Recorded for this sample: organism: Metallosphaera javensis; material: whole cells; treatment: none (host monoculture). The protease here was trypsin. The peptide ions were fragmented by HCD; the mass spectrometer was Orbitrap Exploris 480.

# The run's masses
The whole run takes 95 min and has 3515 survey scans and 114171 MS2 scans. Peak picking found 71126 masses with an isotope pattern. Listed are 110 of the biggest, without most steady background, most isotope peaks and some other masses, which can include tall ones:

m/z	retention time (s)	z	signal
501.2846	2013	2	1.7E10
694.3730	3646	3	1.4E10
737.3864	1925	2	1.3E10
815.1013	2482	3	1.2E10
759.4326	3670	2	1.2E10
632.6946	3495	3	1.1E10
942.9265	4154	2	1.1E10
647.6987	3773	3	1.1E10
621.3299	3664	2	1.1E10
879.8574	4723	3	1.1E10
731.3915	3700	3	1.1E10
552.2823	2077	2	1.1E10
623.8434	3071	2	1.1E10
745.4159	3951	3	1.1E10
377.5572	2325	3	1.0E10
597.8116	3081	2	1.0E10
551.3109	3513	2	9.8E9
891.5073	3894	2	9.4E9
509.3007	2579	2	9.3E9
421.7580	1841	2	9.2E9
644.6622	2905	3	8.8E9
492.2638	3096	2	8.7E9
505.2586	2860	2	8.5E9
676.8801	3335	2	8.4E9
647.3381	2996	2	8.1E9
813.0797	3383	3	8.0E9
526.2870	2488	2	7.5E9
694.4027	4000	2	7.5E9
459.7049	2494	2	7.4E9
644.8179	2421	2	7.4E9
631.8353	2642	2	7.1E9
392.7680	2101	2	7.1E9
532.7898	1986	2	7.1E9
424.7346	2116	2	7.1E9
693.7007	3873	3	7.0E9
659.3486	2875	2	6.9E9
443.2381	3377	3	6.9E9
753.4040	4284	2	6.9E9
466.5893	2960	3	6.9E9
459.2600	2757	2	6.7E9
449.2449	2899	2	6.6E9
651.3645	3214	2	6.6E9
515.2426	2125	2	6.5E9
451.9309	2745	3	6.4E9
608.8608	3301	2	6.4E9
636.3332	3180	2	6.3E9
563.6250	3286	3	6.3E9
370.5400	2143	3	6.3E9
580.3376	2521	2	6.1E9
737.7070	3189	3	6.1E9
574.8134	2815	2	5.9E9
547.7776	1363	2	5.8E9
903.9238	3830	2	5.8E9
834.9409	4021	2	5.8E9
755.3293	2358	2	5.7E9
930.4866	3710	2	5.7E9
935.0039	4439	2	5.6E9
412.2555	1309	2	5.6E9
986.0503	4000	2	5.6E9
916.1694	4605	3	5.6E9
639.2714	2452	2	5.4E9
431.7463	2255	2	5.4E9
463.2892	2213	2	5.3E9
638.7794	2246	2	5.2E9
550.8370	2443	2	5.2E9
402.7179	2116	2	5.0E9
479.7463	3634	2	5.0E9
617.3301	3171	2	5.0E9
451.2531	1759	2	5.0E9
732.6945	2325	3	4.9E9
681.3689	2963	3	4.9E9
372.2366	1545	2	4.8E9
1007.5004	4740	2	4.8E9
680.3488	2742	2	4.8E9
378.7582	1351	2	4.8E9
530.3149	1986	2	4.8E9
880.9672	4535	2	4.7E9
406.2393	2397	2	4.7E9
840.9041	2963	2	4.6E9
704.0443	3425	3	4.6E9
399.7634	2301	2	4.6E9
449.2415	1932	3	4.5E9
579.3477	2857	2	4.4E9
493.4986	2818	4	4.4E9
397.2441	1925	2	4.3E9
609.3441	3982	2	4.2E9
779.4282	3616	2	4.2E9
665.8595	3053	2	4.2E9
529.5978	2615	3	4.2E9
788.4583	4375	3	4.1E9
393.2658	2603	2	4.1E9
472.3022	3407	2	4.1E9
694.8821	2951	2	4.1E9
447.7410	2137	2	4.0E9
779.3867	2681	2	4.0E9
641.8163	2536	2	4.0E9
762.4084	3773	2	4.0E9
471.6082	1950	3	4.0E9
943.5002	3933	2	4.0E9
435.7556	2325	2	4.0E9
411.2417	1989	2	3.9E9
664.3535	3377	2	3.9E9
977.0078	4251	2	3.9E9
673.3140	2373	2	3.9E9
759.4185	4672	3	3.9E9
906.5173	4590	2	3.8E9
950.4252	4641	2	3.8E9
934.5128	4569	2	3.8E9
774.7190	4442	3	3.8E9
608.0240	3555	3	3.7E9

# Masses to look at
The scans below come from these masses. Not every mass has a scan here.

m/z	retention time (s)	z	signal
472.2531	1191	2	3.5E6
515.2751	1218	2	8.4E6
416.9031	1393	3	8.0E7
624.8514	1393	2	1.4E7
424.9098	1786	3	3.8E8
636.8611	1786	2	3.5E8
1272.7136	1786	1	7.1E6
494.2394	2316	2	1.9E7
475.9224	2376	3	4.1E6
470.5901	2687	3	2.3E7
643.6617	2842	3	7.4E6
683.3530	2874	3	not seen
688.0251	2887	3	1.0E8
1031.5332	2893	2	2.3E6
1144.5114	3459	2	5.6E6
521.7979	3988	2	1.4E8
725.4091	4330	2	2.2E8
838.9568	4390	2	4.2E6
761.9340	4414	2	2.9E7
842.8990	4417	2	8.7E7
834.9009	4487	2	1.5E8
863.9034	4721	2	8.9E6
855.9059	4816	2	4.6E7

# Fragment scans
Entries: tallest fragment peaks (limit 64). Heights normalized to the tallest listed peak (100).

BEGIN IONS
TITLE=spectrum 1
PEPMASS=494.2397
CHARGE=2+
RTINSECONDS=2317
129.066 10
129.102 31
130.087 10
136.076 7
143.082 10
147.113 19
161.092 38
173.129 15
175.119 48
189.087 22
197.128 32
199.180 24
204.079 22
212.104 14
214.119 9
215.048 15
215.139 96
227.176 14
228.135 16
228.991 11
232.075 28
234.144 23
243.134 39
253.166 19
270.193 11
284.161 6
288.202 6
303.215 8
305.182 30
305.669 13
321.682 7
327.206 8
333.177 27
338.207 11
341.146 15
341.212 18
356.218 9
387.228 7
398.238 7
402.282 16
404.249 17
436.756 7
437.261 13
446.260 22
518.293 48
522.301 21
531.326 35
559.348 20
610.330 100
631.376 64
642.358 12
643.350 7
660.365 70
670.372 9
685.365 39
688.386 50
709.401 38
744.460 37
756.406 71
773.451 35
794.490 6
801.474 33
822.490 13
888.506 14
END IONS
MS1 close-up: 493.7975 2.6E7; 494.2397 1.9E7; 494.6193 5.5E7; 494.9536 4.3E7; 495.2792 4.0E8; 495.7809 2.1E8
Peak identities: -
Proposed peptides: unidentified
Some peaks fit a peptide that may have been co-isolated: IRPQDVLEEVKR, 3+, precursor 494.62. Ions: 175.119 y1 | 270.193 b2 | 303.215 y2 | 402.282 y3 | 531.326 y4 | 610.330 b5 | 660.365 y5 | 709.401 b6 | 773.451 y6

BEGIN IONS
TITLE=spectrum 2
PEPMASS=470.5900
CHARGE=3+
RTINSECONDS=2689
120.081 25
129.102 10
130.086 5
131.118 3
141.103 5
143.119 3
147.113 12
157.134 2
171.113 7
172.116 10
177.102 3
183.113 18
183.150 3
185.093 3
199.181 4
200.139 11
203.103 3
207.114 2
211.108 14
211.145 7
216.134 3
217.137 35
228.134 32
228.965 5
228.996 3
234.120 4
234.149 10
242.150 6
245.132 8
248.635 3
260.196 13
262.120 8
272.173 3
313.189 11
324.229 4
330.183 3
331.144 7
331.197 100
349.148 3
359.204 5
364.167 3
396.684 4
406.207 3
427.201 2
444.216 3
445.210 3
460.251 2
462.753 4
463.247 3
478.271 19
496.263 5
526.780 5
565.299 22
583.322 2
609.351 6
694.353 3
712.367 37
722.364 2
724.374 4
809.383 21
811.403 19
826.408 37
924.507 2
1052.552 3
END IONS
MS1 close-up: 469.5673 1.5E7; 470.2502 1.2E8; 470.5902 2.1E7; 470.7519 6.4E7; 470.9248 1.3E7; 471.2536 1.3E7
Peak identities: 217.137 a2 | 811.403 y7 | 245.132 b2 | 609.351 y5 | 526.780 y10 2+ | 496.263 y4 | 359.204 y3 | 462.753 y8 2+ | 724.374 y6 | 248.635 y4 2+ | 1052.552 y10 | 406.207 y7 2+ | 272.173 y2 | 924.507 y8 | 583.322 y11 2+
Proposed peptides:
- MILGAISDIHSPR: almost certain, 99%
Likely interfering peptide: INFSFPSK, 2+, precursor 470.25. Ions: 147.113 y1 | 228.134 b2 | 331.197 y3 | 565.299 y5 | 712.367 y6 | 826.408 y7

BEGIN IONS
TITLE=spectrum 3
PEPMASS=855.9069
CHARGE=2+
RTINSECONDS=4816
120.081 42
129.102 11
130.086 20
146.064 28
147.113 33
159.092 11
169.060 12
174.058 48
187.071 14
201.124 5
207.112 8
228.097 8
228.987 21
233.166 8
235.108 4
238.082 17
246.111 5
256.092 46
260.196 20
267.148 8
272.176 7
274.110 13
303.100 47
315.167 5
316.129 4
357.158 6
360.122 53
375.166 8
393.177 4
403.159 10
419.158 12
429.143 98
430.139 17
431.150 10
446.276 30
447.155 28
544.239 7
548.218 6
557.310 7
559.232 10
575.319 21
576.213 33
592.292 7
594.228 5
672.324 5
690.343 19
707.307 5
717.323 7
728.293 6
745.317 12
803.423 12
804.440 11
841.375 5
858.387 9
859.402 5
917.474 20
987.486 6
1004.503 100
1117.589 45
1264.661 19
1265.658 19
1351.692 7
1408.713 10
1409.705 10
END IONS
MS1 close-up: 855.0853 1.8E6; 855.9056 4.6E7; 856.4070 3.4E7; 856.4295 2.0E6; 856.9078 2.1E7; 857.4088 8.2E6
Peak identities: 1004.503 y8 | 429.143 b4-H2O | 360.122 b3 | 174.058 b1 | 303.100 b2 | 1117.589 y9 | 120.081 immonium F | 576.213 b5-H2O | 147.113 y1 | 446.276 y3 | 146.064 a1 | 447.155 b4 | 575.319 y4 | 260.196 y2 | 917.474 y7 | 130.086 y1-NH3 | 690.343 y5 | 1265.658 y10 M+1 | 1264.661 y10 | 187.071 int(EG) | 419.158 a4 | 803.423 y6 | 169.060 int(EG-H2O) | 159.092 immonium W | 129.102 y1-H2O | 1409.705 y12 M+1 | 1408.713 y12 | 207.112 int(SF-CO) | 544.239 int(LDEW) | 557.310 y4-H2O | 1351.692 y11 | 987.486 y8-NH3 | 315.167 int(ISN) | 201.124 int(IS) | 707.307 b6 | 594.228 b5 | 316.129 int(EW) | 235.108 int(SF)
Proposed peptides:
- [Acetyl]-MEGSFISNLDEWIK: almost certain, 99%

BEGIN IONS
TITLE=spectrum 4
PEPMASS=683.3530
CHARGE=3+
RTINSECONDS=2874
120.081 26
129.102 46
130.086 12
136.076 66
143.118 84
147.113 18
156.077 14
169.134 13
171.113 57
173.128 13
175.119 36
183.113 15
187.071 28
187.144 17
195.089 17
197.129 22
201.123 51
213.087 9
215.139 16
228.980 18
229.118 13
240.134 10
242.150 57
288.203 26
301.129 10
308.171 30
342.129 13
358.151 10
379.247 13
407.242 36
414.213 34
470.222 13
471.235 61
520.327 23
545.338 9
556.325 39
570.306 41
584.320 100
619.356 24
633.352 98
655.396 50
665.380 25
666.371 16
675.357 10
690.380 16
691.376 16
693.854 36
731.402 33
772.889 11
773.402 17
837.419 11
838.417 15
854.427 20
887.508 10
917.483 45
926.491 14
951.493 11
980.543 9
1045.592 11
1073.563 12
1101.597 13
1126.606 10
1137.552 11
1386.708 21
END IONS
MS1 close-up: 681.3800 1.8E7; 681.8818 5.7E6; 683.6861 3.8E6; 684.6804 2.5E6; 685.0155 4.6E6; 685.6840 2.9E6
Peak identities: 143.118 a2 | 136.076 immonium Y | 242.150 b3 | 171.113 b2 | 917.483 y8 | 693.854 y12 2+ | 175.119 y1 | 731.402 y7 | 1386.708 y12 | 854.427 y15 2+ | 470.222 int(PDEK) | 342.129 int(PDE) | 772.889 y14 2+ | 1045.592 y9 | 545.338 y5
Proposed peptides:
- AVAVYGTPDEKWGEVVTAR: almost certain, 99%

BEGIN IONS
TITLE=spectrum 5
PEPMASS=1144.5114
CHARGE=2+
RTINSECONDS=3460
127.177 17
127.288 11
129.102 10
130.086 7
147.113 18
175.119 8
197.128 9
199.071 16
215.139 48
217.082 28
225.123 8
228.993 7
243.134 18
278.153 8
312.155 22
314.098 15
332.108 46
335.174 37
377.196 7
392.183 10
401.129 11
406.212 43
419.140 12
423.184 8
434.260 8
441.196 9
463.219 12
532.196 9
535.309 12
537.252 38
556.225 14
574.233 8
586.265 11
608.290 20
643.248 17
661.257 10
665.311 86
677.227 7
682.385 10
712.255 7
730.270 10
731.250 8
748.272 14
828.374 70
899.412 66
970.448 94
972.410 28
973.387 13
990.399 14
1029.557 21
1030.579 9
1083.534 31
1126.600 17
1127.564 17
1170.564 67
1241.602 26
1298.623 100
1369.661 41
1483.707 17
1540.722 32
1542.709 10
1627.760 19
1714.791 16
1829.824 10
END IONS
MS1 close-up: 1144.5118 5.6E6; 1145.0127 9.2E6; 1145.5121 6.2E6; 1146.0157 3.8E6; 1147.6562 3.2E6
Peak identities: 1298.623 y14 | 970.448 y10 | 665.311 y7 | 828.374 y8 | 1170.564 y12 | 899.412 y9 | 215.139 a2 | 332.108 int(SED) | 406.212 y4 | 1369.661 y15 | 537.252 y5 | 335.174 y3 | 1540.722 y17 | 1083.534 y11 | 217.082 int(SE) | 1241.602 y13 | 312.155 b3-H2O | 608.290 y6 | 1627.760 y18 | 147.113 y1 | 243.134 b2 | 1483.707 y16 | 1714.791 y19 | 199.071 int(SE-H2O) | 314.098 int(SED-H2O) | 990.399 b10 | 556.225 b5-H2O | 419.140 int(SEDS) | 129.102 y1-H2O | 1829.824 y20 | 441.196 b4-H2O | 278.153 y2 | 574.233 b5 | 225.123 b2-H2O | 130.086 y1-NH3
Proposed peptides:
- EISEDSSGNAGASIAAYGAMAGMK: almost certain, 99%

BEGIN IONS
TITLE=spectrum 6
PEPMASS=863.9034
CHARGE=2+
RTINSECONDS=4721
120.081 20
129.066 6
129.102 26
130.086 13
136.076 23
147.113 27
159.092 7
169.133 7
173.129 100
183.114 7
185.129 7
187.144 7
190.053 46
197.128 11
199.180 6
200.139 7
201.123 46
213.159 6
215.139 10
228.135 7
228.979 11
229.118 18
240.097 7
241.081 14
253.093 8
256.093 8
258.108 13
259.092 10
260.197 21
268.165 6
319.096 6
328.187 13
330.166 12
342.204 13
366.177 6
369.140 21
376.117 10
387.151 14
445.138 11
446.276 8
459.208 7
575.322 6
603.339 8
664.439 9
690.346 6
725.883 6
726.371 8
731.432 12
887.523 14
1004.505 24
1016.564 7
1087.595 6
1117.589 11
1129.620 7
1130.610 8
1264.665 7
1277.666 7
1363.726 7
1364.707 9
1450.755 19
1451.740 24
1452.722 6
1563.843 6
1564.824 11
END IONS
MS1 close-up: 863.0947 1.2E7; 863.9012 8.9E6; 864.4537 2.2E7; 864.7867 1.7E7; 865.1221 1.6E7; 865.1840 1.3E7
Against scan 3, the neutral mass is about 15.99 Da heavier. The peaks in common include scan 3's y1, y2, y3, y4, y5, y8, y9 and y10. Moved by the same mass: that scan's b1 to 190.053, b2 to 319.096, b3 to 376.117.
Peak identities: 190.053 b1 | 147.113 y1 | 129.102 y1-H2O | 1004.505 y8 | 260.197 y2 | 120.081 immonium F | 130.086 y1-NH3 | 1117.589 y9 | 445.138 b4-H2O | 376.117 b3 | 446.276 y3 | 1264.665 y10 | 159.092 immonium W | 319.096 b2 | 575.322 y4 | 690.346 y5
Proposed peptides:
- [Acetyl]-M[Oxidation]EGSFISNLDEWIK: almost certain, 99%

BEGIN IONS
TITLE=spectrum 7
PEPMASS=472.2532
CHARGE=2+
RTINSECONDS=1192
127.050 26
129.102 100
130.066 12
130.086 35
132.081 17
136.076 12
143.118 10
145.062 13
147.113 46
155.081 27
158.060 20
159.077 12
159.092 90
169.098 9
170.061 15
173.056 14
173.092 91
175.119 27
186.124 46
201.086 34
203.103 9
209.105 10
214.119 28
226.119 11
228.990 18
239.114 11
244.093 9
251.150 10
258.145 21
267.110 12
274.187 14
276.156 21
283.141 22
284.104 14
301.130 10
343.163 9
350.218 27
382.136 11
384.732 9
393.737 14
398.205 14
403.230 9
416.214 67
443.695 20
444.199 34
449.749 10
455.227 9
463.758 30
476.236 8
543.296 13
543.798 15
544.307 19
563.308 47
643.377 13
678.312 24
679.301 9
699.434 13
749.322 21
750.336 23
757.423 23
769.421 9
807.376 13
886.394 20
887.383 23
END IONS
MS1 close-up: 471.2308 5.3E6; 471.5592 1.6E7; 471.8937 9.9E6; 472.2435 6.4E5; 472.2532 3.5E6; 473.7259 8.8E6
Peak identities: 129.102 y1-H2O | 159.092 immonium W | 416.214 y4 | 147.113 y1 | 130.086 y1-NH3 | 757.423 y7 | 544.307 y5 | 398.205 y4-H2O | 284.104 b2-NH3 | 643.377 y6 | 301.130 b2
Proposed peptides:
- WNVKPGDK: almost certain, 99%

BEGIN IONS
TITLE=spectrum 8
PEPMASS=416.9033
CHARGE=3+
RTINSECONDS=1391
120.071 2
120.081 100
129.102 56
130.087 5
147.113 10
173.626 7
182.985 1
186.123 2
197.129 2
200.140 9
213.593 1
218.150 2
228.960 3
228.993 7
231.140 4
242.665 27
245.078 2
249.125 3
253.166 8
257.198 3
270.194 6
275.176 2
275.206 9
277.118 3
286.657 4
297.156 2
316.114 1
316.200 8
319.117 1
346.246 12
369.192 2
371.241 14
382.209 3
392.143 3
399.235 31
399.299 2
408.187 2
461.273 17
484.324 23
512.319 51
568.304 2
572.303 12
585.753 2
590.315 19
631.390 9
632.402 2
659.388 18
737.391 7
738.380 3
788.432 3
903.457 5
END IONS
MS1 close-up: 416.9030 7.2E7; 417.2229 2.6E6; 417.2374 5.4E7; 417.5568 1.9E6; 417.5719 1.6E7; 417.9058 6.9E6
Peak identities: 120.081 immonium F | 129.102 y1-H2O | 512.319 b4 | 399.235 b3 | 484.324 a4 | 590.315 y5 | 659.388 b5 | 461.273 y4 | 371.241 a3 | 572.303 y5-H2O | 346.246 y3 | 147.113 y1 | 631.390 a5 | 200.140 int(AK) | 275.206 y2 | 253.166 b2-NH3 | 737.391 y6 | 173.626 y3 2+ | 270.194 b2 | 130.087 y1-NH3 | 903.457 b7 | 286.657 y5-H2O 2+ | 231.140 y4 2+ | 392.143 int(FED) | 277.118 int(FE) | 382.209 b3-NH3 | 257.198 y2-H2O | 788.432 b6 | 249.125 int(FE-CO) | 568.304 y9 2+ | 369.192 y6 2+ | 245.078 int(ED) | 316.114 int(EDA)
Proposed peptides:
- LREIFEDAKK: almost certain, 99%

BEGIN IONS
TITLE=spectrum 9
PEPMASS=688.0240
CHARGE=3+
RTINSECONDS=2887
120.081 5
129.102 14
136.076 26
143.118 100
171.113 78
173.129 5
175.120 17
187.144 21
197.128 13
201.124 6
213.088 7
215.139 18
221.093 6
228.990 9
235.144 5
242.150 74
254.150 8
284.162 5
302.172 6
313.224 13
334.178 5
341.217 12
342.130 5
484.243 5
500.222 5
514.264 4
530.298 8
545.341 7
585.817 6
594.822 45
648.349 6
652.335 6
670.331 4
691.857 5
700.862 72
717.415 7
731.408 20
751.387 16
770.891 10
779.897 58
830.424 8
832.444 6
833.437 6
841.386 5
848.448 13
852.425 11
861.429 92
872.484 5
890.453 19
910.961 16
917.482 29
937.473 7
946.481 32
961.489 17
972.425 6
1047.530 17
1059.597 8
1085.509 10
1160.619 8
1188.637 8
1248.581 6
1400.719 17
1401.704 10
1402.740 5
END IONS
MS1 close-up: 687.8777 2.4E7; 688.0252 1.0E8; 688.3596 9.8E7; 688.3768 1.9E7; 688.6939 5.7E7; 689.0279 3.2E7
Against scan 4, the neutral mass is about 14.01 Da heavier. Recurring here: that scan's b2, b3, y1, y5, y7 and y8. Shifted by that mass, divided by the ion's charge: scan 4's y9 to 1059.597, y12 to 1400.719, y12 2+ to 700.862, y14 2+ to 779.897, y15 2+ to 861.429.
Peak identities: 143.118 a2 | 861.429 y15 2+ | 171.113 b2 | 242.150 b3 | 700.862 y12 2+ | 779.897 y14 2+ | 594.822 y10 2+ | 946.481 y17 2+ | 917.482 y8 | 136.076 immonium Y | 731.408 y7 | 1400.719 y12 | 175.120 y1 | 751.387 y13 2+ | 910.961 y16 2+ | 313.224 a4 | 341.217 b4 | 852.425 y15-H2O 2+ | 770.891 y14-H2O 2+ | 530.298 y9 2+ | 1188.637 y10 | 1059.597 y9 | 545.341 y5 | 937.473 y17-H2O 2+ | 213.088 int(PD) | 652.335 y11 2+ | 585.817 y10-H2O 2+ | 201.124 int(VT) | 221.093 int(YG) | 334.178 int(AVY) | 173.129 int(VT-CO) | 484.243 int(PDEK[Methyl]) | 691.857 y12-H2O 2+ | 342.130 int(PDE)
Proposed peptides:
- AVAVYGTPDEK[Methyl]WGEVVTAR: highly likely, 90%

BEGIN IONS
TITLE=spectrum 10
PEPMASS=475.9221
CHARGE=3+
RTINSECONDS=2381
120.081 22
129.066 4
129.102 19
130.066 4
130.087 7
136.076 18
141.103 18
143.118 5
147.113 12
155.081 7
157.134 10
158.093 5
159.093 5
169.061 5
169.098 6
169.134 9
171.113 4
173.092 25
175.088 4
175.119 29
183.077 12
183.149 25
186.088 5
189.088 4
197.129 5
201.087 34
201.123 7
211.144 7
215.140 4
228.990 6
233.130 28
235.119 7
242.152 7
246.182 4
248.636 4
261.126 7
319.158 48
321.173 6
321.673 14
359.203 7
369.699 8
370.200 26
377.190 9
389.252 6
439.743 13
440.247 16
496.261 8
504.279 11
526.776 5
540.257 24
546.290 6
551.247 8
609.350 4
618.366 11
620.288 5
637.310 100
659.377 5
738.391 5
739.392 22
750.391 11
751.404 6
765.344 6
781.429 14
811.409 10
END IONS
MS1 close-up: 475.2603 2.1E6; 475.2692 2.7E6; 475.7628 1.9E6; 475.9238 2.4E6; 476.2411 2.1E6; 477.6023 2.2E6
Compared with scan 2, the neutral mass is about 16.00 Da heavier. Shared peaks include scan 2's y3, y4, y4 2+, y5, y7 and y10 2+. Moved by the same mass: scan 2's b2 to 261.126.
Peak identities: 175.119 y1 | 233.130 a2 | 811.409 y7 | 496.261 y4 | 359.203 y3 | 261.126 b2 | 526.776 y10 2+ | 197.129 b2-CH4SO | 158.093 y1-NH3 | 248.636 y4 2+ | 609.350 y5
Proposed peptides:
- M[Oxidation]ILGAISDIHSPR: highly likely, 90%

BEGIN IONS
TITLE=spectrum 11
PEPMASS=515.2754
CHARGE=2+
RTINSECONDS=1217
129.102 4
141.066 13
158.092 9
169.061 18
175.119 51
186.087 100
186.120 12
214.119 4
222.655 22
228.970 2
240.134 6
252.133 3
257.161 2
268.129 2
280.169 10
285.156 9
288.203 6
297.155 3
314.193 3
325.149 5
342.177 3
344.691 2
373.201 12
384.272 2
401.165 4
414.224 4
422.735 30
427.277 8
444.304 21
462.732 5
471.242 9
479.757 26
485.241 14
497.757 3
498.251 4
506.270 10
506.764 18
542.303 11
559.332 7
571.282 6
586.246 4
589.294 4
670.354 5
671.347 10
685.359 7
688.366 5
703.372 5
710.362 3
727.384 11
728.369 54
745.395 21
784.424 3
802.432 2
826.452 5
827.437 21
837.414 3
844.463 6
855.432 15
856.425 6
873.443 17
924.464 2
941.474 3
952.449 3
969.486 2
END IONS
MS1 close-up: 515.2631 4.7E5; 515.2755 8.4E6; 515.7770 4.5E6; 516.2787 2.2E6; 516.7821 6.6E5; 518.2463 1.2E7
Peak identities: 186.087 b2 | 728.369 y6-NH3 | 175.119 y1 | 422.735 y7 2+ | 479.757 y8 2+ | 827.437 y7-NH3 | 444.304 y3 | 745.395 y6 | 169.061 b2-NH3 | 506.764 precursor-NH3 2+ | 855.432 b8 | 373.201 y6 2+ | 727.384 y6-H2O | 542.303 y4-NH3 | 671.347 y5-NH3 | 506.270 precursor-H2O 2+ | 280.169 y4 2+ | 158.092 a2 | 471.242 y8-NH3 2+ | 285.156 b3 | 427.277 y3-NH3 | 559.332 y4 | 844.463 y7 | 325.149 b4-NH3 | 826.452 y7-H2O | 214.119 int(NV) | 414.224 y7-NH3 2+ | 401.165 int(VGED) | 586.246 b6 | 941.474 y8-NH3 | 314.193 y2-NH3 | 342.177 b4 | 837.414 b8-H2O | 268.129 b3-NH3 | 257.161 a3 | 344.691 y5 2+
Proposed peptides:
- ANVGEDLRR: almost certain, 99%

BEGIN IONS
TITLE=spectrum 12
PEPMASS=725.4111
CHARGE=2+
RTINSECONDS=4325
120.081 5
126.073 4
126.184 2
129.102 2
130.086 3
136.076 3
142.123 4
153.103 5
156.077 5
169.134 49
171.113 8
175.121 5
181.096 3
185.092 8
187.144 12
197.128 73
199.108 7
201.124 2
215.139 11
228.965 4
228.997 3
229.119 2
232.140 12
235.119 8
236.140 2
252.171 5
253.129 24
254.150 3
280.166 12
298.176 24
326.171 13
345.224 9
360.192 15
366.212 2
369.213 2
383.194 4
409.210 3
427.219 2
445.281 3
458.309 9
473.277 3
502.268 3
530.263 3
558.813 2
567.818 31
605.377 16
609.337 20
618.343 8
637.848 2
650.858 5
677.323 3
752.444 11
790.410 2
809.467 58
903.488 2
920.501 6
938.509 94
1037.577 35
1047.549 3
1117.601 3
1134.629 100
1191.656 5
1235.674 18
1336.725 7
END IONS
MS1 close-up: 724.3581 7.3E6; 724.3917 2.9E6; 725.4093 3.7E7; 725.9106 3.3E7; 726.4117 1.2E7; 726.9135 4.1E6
Peak identities: 1134.629 y10 | 938.509 y8 | 197.128 b2-H2O | 809.467 y7 | 1037.577 y9 | 567.818 y10 2+ | 298.176 b3-H2O | 609.337 y11-H2O 2+ | 1235.674 y11 | 605.377 y5 | 326.171 int(PVE) | 232.140 y2 | 187.144 a2 | 752.444 y6 | 215.139 b2 | 458.309 y4 | 345.224 y3 | 171.113 int(IG) | 618.343 y11 2+ | 199.108 int(TP) | 1336.725 y12 | 920.501 y8-H2O | 175.121 y1 | 120.081 immonium F | 383.194 int(PVEG) | 181.096 int(TP-H2O) | 1117.601 y10-NH3 | 530.263 int(PVEGF) | 558.813 y10-H2O 2+ | 427.219 int(TPVE) | 201.124 int(VE-CO) | 229.119 int(VE)
Proposed peptides:
- ITTPVEGFFIIGR: almost certain, 99%

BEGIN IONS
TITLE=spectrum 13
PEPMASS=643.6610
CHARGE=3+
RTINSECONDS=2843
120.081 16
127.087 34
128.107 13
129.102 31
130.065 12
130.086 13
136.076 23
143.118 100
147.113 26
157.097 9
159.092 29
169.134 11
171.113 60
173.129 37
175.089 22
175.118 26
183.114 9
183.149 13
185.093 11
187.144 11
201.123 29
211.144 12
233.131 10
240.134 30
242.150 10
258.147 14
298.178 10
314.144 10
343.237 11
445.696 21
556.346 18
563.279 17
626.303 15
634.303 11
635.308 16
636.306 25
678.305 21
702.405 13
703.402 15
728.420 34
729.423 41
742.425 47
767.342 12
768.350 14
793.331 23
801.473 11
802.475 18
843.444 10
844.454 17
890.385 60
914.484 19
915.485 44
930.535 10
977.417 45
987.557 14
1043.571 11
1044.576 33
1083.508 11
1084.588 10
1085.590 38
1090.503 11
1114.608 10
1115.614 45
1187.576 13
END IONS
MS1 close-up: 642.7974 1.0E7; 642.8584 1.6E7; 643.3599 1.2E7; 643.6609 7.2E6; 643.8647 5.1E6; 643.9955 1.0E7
Peak identities: 890.385 y8 | 742.425 b7 | 977.417 y9 | 159.092 immonium W | 175.118 y1 | 793.331 y7 | 445.696 y8 2+ | 678.305 y6 | 556.346 b6 | 563.279 y5 | 1090.503 y10 | 298.178 int(PLS)
Proposed peptides:
- KTAAIAWPLSPDDATSER: almost certain, 99%
Likely interfering peptide: AVAGGGAVEIEIAK, 2+, precursor 642.86. Ions: 147.113 y1 | 171.113 b2 | 242.150 b3 | 702.405 y6 | 801.473 y7 | 1043.571 y11 | 1114.608 y12

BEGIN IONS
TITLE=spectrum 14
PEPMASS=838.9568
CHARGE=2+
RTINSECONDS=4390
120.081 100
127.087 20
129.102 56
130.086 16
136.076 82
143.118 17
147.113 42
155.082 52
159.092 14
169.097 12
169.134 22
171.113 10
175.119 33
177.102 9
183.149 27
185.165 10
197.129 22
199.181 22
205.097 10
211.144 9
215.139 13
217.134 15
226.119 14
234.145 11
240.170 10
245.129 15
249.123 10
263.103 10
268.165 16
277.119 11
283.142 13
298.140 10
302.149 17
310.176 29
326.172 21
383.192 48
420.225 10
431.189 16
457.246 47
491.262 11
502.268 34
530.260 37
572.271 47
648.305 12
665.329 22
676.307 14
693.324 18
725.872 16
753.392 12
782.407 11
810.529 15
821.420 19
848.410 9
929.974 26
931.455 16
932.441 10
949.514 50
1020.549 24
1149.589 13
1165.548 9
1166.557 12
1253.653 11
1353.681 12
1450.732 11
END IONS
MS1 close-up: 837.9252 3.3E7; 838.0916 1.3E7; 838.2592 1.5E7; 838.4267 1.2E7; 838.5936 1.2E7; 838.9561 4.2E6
Peak identities: 120.081 immonium F | 136.076 immonium Y | 129.102 y1-H2O | 949.514 y8 | 147.113 y1 | 502.268 y9-NH3 2+ | 1020.549 y9 | 199.181 a2 | 302.149 int(PGF) | 130.086 y1-NH3 | 268.165 int(IPG) | 431.189 int(PGFE) | 725.872 y13 2+ | 159.092 immonium W | 1149.589 y10 | 1353.681 y12 | 753.392 y6 | 782.407 y14 2+ | 1450.732 y13 | 234.145 y2 | 491.262 y4 | 420.225 y3 | 298.140 int(EAP)
Proposed peptides:
- LIPGFEAPVYVAWSK: almost certain, 99%

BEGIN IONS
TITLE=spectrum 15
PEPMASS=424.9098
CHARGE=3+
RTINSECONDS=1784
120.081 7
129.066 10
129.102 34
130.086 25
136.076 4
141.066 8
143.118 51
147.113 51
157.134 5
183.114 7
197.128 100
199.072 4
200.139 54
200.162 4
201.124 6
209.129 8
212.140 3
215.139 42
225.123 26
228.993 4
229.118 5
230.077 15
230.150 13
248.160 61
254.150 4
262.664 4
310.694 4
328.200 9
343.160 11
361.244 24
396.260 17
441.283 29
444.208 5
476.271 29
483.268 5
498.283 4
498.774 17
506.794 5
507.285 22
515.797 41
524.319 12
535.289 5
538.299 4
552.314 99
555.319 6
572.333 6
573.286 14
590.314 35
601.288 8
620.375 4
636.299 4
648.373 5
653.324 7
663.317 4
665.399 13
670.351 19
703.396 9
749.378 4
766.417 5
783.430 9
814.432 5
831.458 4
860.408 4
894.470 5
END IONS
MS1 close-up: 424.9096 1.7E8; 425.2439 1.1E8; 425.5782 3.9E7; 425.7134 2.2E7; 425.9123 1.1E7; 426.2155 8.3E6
Peak identities: 552.314 b5-H2O | 248.160 y2 | 200.139 int(GK[Methyl]) | 147.113 y1 | 215.139 a2 | 515.797 y9 2+ | 590.314 y5 | 129.102 y1-H2O | 476.271 y4 | 441.283 int(LGK[Methyl]Q) | 225.123 b2-H2O | 130.086 y1-NH3 | 361.244 y3 | 507.285 y9-NH3 2+ | 230.077 int(ND) | 573.286 y5-NH3 | 665.399 b6-H2O | 230.150 y2-H2O | 343.160 int(LND) | 328.200 int(GK[Methyl]Q) | 703.396 y6 | 201.124 int(DL-CO) | 814.432 y7-NH3 | 894.470 b8-H2O | 229.118 int(DL) | 506.794 y9-H2O 2+ | 444.208 int(NDLT) | 831.458 y7
Proposed peptides:
- ELGK[Methyl]QLNDLTK: highly likely, 90%

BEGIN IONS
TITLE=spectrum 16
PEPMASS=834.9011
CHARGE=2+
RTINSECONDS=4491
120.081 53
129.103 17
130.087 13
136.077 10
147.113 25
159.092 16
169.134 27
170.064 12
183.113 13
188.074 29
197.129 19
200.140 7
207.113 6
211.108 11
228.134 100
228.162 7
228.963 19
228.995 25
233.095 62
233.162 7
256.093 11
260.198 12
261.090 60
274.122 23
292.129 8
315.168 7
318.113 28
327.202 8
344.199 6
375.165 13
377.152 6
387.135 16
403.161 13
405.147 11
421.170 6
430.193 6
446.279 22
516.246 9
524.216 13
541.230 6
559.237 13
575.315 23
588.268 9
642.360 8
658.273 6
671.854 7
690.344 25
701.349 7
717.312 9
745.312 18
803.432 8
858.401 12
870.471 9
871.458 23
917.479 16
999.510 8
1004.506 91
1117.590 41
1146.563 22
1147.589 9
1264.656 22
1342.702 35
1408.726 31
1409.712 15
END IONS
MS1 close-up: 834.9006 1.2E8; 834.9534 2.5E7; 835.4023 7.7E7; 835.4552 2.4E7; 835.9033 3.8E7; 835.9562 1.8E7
Against scan 3, the neutral mass is about 42.01 Da lighter. Recurring here: that scan's y4, y5, y6, y7, y8, y9, y10 and y12. Shifted by that mass: scan 3's b2 to 261.090, b3 to 318.113, b4 to 405.147.
Peak identities: 228.134 int(NL) | 1004.506 y8 | 233.095 a2 | 261.090 b2 | 120.081 immonium F | 1117.590 y9 | 1408.726 y12 | 318.113 b3 | 690.344 y5 | 147.113 y1 | 575.315 y4 | 446.279 y3 | 1264.656 y10 | 129.103 y1-H2O | 917.479 y7 | 159.092 immonium W | 387.135 b4-H2O | 130.087 y1-NH3 | 260.198 y2 | 405.147 b4 | 292.129 int(GSF) | 803.432 y6 | 200.140 int(NL-CO) | 315.168 int(ISN) | 430.193 int(SNLD) | 377.152 a4 | 421.170 int(EGSF)
Proposed peptides:
- MEGSFISNLDEWIK: almost certain, 99%

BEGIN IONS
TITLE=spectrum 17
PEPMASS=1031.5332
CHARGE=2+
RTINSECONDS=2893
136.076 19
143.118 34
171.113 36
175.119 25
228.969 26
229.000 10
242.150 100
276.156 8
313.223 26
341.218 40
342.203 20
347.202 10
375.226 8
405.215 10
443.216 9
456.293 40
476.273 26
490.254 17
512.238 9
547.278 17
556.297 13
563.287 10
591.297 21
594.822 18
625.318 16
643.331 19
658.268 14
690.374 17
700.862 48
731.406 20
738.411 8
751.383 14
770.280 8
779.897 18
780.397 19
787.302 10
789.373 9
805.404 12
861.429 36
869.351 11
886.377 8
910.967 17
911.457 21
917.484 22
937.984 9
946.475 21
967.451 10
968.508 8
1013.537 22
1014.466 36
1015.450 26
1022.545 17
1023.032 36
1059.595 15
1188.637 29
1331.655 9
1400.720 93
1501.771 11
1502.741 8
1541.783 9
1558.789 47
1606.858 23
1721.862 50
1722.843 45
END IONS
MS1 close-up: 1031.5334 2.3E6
Same neutral mass as scan 9, at another charge and at about the same time. Shared peaks include scan 9's y10 2+, y12, y12 2+, y13 2+, y14 2+, y15 2+, y16 2+ and y17 2+.
Peak identities: 242.150 b3 | 1400.720 y12 | 1721.862 y15 | 700.862 y12 2+ | 1558.789 y14 | 341.218 b4 | 171.113 b2 | 861.429 y15 2+ | 1023.032 precursor-NH3 2+ | 143.118 a2 | 1188.637 y10 | 313.223 a4 | 175.119 y1 | 917.484 y8 | 946.475 y17 2+ | 731.406 y7 | 136.076 immonium Y | 643.331 y11-H2O 2+ | 780.397 y14 2+ M+1 | 594.822 y10 2+ | 779.897 y14 2+ | 910.967 y16 2+ | 1059.595 y9 | 751.383 y13 2+ | 1501.771 y13 | 347.202 y3 | 1331.655 b12
Proposed peptides:
- AVAVYGTPDEK[Methyl]WGEVVTAR: highly likely, 90%

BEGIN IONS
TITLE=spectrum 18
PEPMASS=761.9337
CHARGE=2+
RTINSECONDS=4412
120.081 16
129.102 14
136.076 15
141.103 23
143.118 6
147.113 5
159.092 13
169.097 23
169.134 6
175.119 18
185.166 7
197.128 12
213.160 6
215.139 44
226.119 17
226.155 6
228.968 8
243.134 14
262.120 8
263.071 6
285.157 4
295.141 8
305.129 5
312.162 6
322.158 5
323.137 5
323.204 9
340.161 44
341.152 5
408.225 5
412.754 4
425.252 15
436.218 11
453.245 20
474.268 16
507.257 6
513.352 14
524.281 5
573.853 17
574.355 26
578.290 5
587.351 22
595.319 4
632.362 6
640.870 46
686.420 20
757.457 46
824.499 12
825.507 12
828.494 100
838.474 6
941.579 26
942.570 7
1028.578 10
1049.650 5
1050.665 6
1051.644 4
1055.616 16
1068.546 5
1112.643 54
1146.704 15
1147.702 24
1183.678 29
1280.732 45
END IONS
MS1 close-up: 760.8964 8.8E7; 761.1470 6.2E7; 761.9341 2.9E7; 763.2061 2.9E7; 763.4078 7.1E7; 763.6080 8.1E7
Peak identities: 828.494 y8 | 1112.643 y11 | 640.870 y13 2+ | 757.457 y7 | 1280.732 y13 | 215.139 a2 | 340.161 int(PAGN) | 1183.678 y12 | 941.579 y9 | 141.103 int(PA-CO) | 169.097 int(PA) | 587.351 y5 | 453.245 int(PAGNI) | 686.420 y6 | 175.119 y1 | 226.119 int(PAG) | 1055.616 y10 | 474.268 y4 | 243.134 b2 | 185.166 int(VL-CO) | 632.362 y13-NH3 2+ | 213.160 int(VL) | 524.281 int(PAGNIA) | 285.157 int(GNI)
Proposed peptides:
- EIPAGNIAAVLGLER: almost certain, 98%

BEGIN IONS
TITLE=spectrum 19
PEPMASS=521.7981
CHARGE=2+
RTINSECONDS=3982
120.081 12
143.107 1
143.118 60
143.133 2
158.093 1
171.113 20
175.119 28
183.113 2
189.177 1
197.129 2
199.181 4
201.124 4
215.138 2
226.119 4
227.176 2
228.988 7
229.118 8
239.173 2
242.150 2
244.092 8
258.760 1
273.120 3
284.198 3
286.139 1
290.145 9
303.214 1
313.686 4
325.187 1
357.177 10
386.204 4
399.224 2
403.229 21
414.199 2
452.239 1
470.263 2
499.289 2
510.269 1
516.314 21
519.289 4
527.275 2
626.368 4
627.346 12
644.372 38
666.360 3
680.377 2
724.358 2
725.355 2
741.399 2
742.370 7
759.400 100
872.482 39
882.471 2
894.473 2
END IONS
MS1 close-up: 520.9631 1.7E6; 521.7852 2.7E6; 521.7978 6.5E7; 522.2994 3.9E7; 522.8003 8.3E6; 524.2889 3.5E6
Peak identities: 759.400 y6 | 143.118 a2 | 872.482 y7 | 644.372 y5 | 175.119 y1 | 403.229 y3 | 516.314 y4 | 171.113 b2 | 627.346 y5-NH3 | 357.177 int(IDQ) | 290.145 y2 | 244.092 int(DQ) | 229.118 int(ID) | 742.370 y6-NH3 | 199.181 int(LI-CO) | 386.204 y3-NH3 | 313.686 y5-H2O 2+ | 201.124 int(ID-CO) | 626.368 y5-H2O | 273.120 y2-NH3 | 284.198 b3 | 399.224 b4 | 470.263 int(LIDQ) | 227.176 int(LI) | 499.289 y4-NH3 | 242.150 int(QI) | 158.093 y1-NH3
Proposed peptides:
- GLIDQILDR: almost certain, 99%

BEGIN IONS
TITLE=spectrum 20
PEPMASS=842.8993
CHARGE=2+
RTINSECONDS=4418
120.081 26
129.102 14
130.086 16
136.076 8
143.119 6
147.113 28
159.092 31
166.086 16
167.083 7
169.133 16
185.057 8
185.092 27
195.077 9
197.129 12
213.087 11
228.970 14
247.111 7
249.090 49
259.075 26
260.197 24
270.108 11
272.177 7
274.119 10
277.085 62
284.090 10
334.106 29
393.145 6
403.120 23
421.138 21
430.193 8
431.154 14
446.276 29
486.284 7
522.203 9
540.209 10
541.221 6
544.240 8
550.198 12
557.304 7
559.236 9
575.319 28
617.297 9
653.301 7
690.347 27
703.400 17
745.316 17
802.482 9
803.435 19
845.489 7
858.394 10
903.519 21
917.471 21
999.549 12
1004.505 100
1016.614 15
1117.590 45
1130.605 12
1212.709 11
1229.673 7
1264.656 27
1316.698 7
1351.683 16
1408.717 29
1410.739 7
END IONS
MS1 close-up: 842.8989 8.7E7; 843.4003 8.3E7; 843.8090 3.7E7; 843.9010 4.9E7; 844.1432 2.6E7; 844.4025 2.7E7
Compared with scan 16, the neutral mass is about 16.00 Da heavier. Shared peaks include that scan's y4, y5, y6, y7, y8, y9, y10 and y12. Moved by the same mass: that scan's b2 to 277.085, b3 to 334.106, b4 to 421.138.
Peak identities: 1004.505 y8 | 277.085 b2 | 249.090 a2 | 1117.590 y9 | 159.092 immonium W | 334.106 b3 | 446.276 y3 | 1408.717 y12 | 147.113 y1 | 575.319 y4 | 1264.656 y10 | 690.347 y5 | 120.081 immonium F | 259.075 b2-H2O | 260.197 y2 | 917.471 y7 | 421.138 b4 | 803.435 y6 | 1351.683 y11 | 130.086 y1-NH3 | 431.154 int(DEW) | 129.102 y1-H2O | 550.198 b5-H2O | 213.087 b2-CH4SO | 270.108 b3-CH4SO | 617.297 b6-CH4SO | 430.193 int(SNLD) | 544.240 int(LDEW) | 557.304 y4-H2O | 393.145 a4
Proposed peptides:
- M[Oxidation]EGSFISNLDEWIK: almost certain, 99%

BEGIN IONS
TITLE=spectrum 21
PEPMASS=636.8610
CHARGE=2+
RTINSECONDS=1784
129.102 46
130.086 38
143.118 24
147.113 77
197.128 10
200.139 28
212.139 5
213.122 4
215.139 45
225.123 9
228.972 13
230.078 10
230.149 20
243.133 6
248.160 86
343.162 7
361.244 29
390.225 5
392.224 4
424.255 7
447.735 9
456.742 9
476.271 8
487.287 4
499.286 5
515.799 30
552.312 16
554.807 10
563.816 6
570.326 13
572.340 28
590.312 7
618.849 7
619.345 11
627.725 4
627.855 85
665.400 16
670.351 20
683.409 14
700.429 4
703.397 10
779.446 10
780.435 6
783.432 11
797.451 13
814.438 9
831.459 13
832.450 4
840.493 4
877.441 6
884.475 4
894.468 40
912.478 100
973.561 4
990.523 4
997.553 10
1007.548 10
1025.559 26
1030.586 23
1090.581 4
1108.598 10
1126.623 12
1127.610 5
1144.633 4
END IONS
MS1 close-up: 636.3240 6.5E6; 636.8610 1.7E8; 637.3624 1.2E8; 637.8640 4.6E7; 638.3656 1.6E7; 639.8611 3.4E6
The same neutral mass as scan 15, in a different charge state and at about the same time. Shared peaks include that scan's y1, y2, y3, y4, y5, y6, y7 and y9 2+.
Peak identities: 912.478 b8 | 248.160 y2 | 627.855 precursor-H2O 2+ | 147.113 y1 | 129.102 y1-H2O | 215.139 a2 | 894.468 b8-H2O | 130.086 y1-NH3 | 515.799 y9 2+ | 361.244 y3 | 572.340 y10 2+ | 200.139 int(GK[Methyl]) | 1025.559 b9 | 1030.586 y9 | 230.149 y2-H2O | 552.312 b5-H2O | 665.400 b6-H2O | 683.409 b6 | 570.326 b5 | 797.451 b7 | 831.459 y7 | 1007.548 b9-H2O | 1108.598 b10-H2O | 554.807 b10-H2O 2+ | 779.446 b7-H2O | 230.078 int(ND) | 703.397 y6 | 456.742 b8 2+ | 447.735 b8-H2O 2+ | 225.123 b2-H2O | 476.271 y4 | 343.162 int(LND) | 424.255 b4-H2O | 590.312 y5 | 243.133 b2 | 390.225 b7-H2O 2+ | 487.287 y8 2+ | 973.561 y8
Proposed peptides:
- ELGK[Methyl]QLNDLTK: highly likely, 90%

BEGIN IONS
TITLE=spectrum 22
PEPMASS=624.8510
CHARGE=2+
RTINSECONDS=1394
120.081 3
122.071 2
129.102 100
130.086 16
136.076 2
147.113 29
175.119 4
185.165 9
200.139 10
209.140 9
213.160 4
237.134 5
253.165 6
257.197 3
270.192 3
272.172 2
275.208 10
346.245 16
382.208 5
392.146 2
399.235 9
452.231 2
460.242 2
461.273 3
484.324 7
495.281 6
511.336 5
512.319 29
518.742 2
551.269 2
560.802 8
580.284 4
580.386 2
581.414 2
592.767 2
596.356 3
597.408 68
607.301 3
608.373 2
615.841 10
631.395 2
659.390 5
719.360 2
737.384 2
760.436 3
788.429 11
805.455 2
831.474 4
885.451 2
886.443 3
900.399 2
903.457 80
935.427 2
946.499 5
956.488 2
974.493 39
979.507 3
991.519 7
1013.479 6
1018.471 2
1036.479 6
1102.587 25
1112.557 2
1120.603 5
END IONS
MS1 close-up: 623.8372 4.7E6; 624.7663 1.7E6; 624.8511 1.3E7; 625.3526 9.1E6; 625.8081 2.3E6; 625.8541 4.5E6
The same neutral mass as scan 8, in a different charge state and at about the same time. Recurring here: that scan's b5, b6, b7, y1, y2, y3, y4 and y6.
Peak identities: 129.102 y1-H2O | 903.457 b7 | 974.493 b8 | 512.319 b4 | 147.113 y1 | 1102.587 b9 | 130.086 y1-NH3 | 346.245 y3 | 788.429 b6 | 615.841 precursor-H2O 2+ | 275.208 y2 | 200.139 int(AK) | 399.235 b3 | 484.324 a4 | 253.165 b2-NH3 | 659.390 b5 | 382.208 b3-NH3 | 946.499 a8 | 270.192 b2 | 461.273 y4 | 760.436 a6 | 979.507 y8 | 257.197 y2-H2O | 120.081 immonium F | 737.384 y6 | 452.231 b7 2+ | 956.488 b8-H2O | 885.451 b7-H2O | 392.146 int(FED) | 631.395 a5
Proposed peptides:
- LREIFEDAKK: almost certain, 99%

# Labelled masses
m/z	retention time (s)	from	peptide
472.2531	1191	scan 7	WNVKPGDK
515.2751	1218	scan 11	ANVGEDLRR
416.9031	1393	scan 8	LREIFEDAKK
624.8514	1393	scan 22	LREIFEDAKK
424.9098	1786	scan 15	ELGK[Methyl]QLNDLTK
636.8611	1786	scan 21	ELGK[Methyl]QLNDLTK
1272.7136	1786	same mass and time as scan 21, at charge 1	ELGK[Methyl]QLNDLTK
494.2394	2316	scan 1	no label
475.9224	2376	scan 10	M[Oxidation]ILGAISDIHSPR
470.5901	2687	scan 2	MILGAISDIHSPR
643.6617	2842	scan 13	KTAAIAWPLSPDDATSER
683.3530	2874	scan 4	AVAVYGTPDEKWGEVVTAR
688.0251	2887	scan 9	AVAVYGTPDEK[Methyl]WGEVVTAR
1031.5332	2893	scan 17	AVAVYGTPDEK[Methyl]WGEVVTAR
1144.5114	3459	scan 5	EISEDSSGNAGASIAAYGAMAGMK
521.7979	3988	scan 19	GLIDQILDR
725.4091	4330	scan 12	ITTPVEGFFIIGR
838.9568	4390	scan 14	LIPGFEAPVYVAWSK
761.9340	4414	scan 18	EIPAGNIAAVLGLER
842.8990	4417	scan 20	M[Oxidation]EGSFISNLDEWIK
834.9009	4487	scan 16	MEGSFISNLDEWIK
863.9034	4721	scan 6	[Acetyl]-M[Oxidation]EGSFISNLDEWIK
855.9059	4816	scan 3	[Acetyl]-MEGSFISNLDEWIK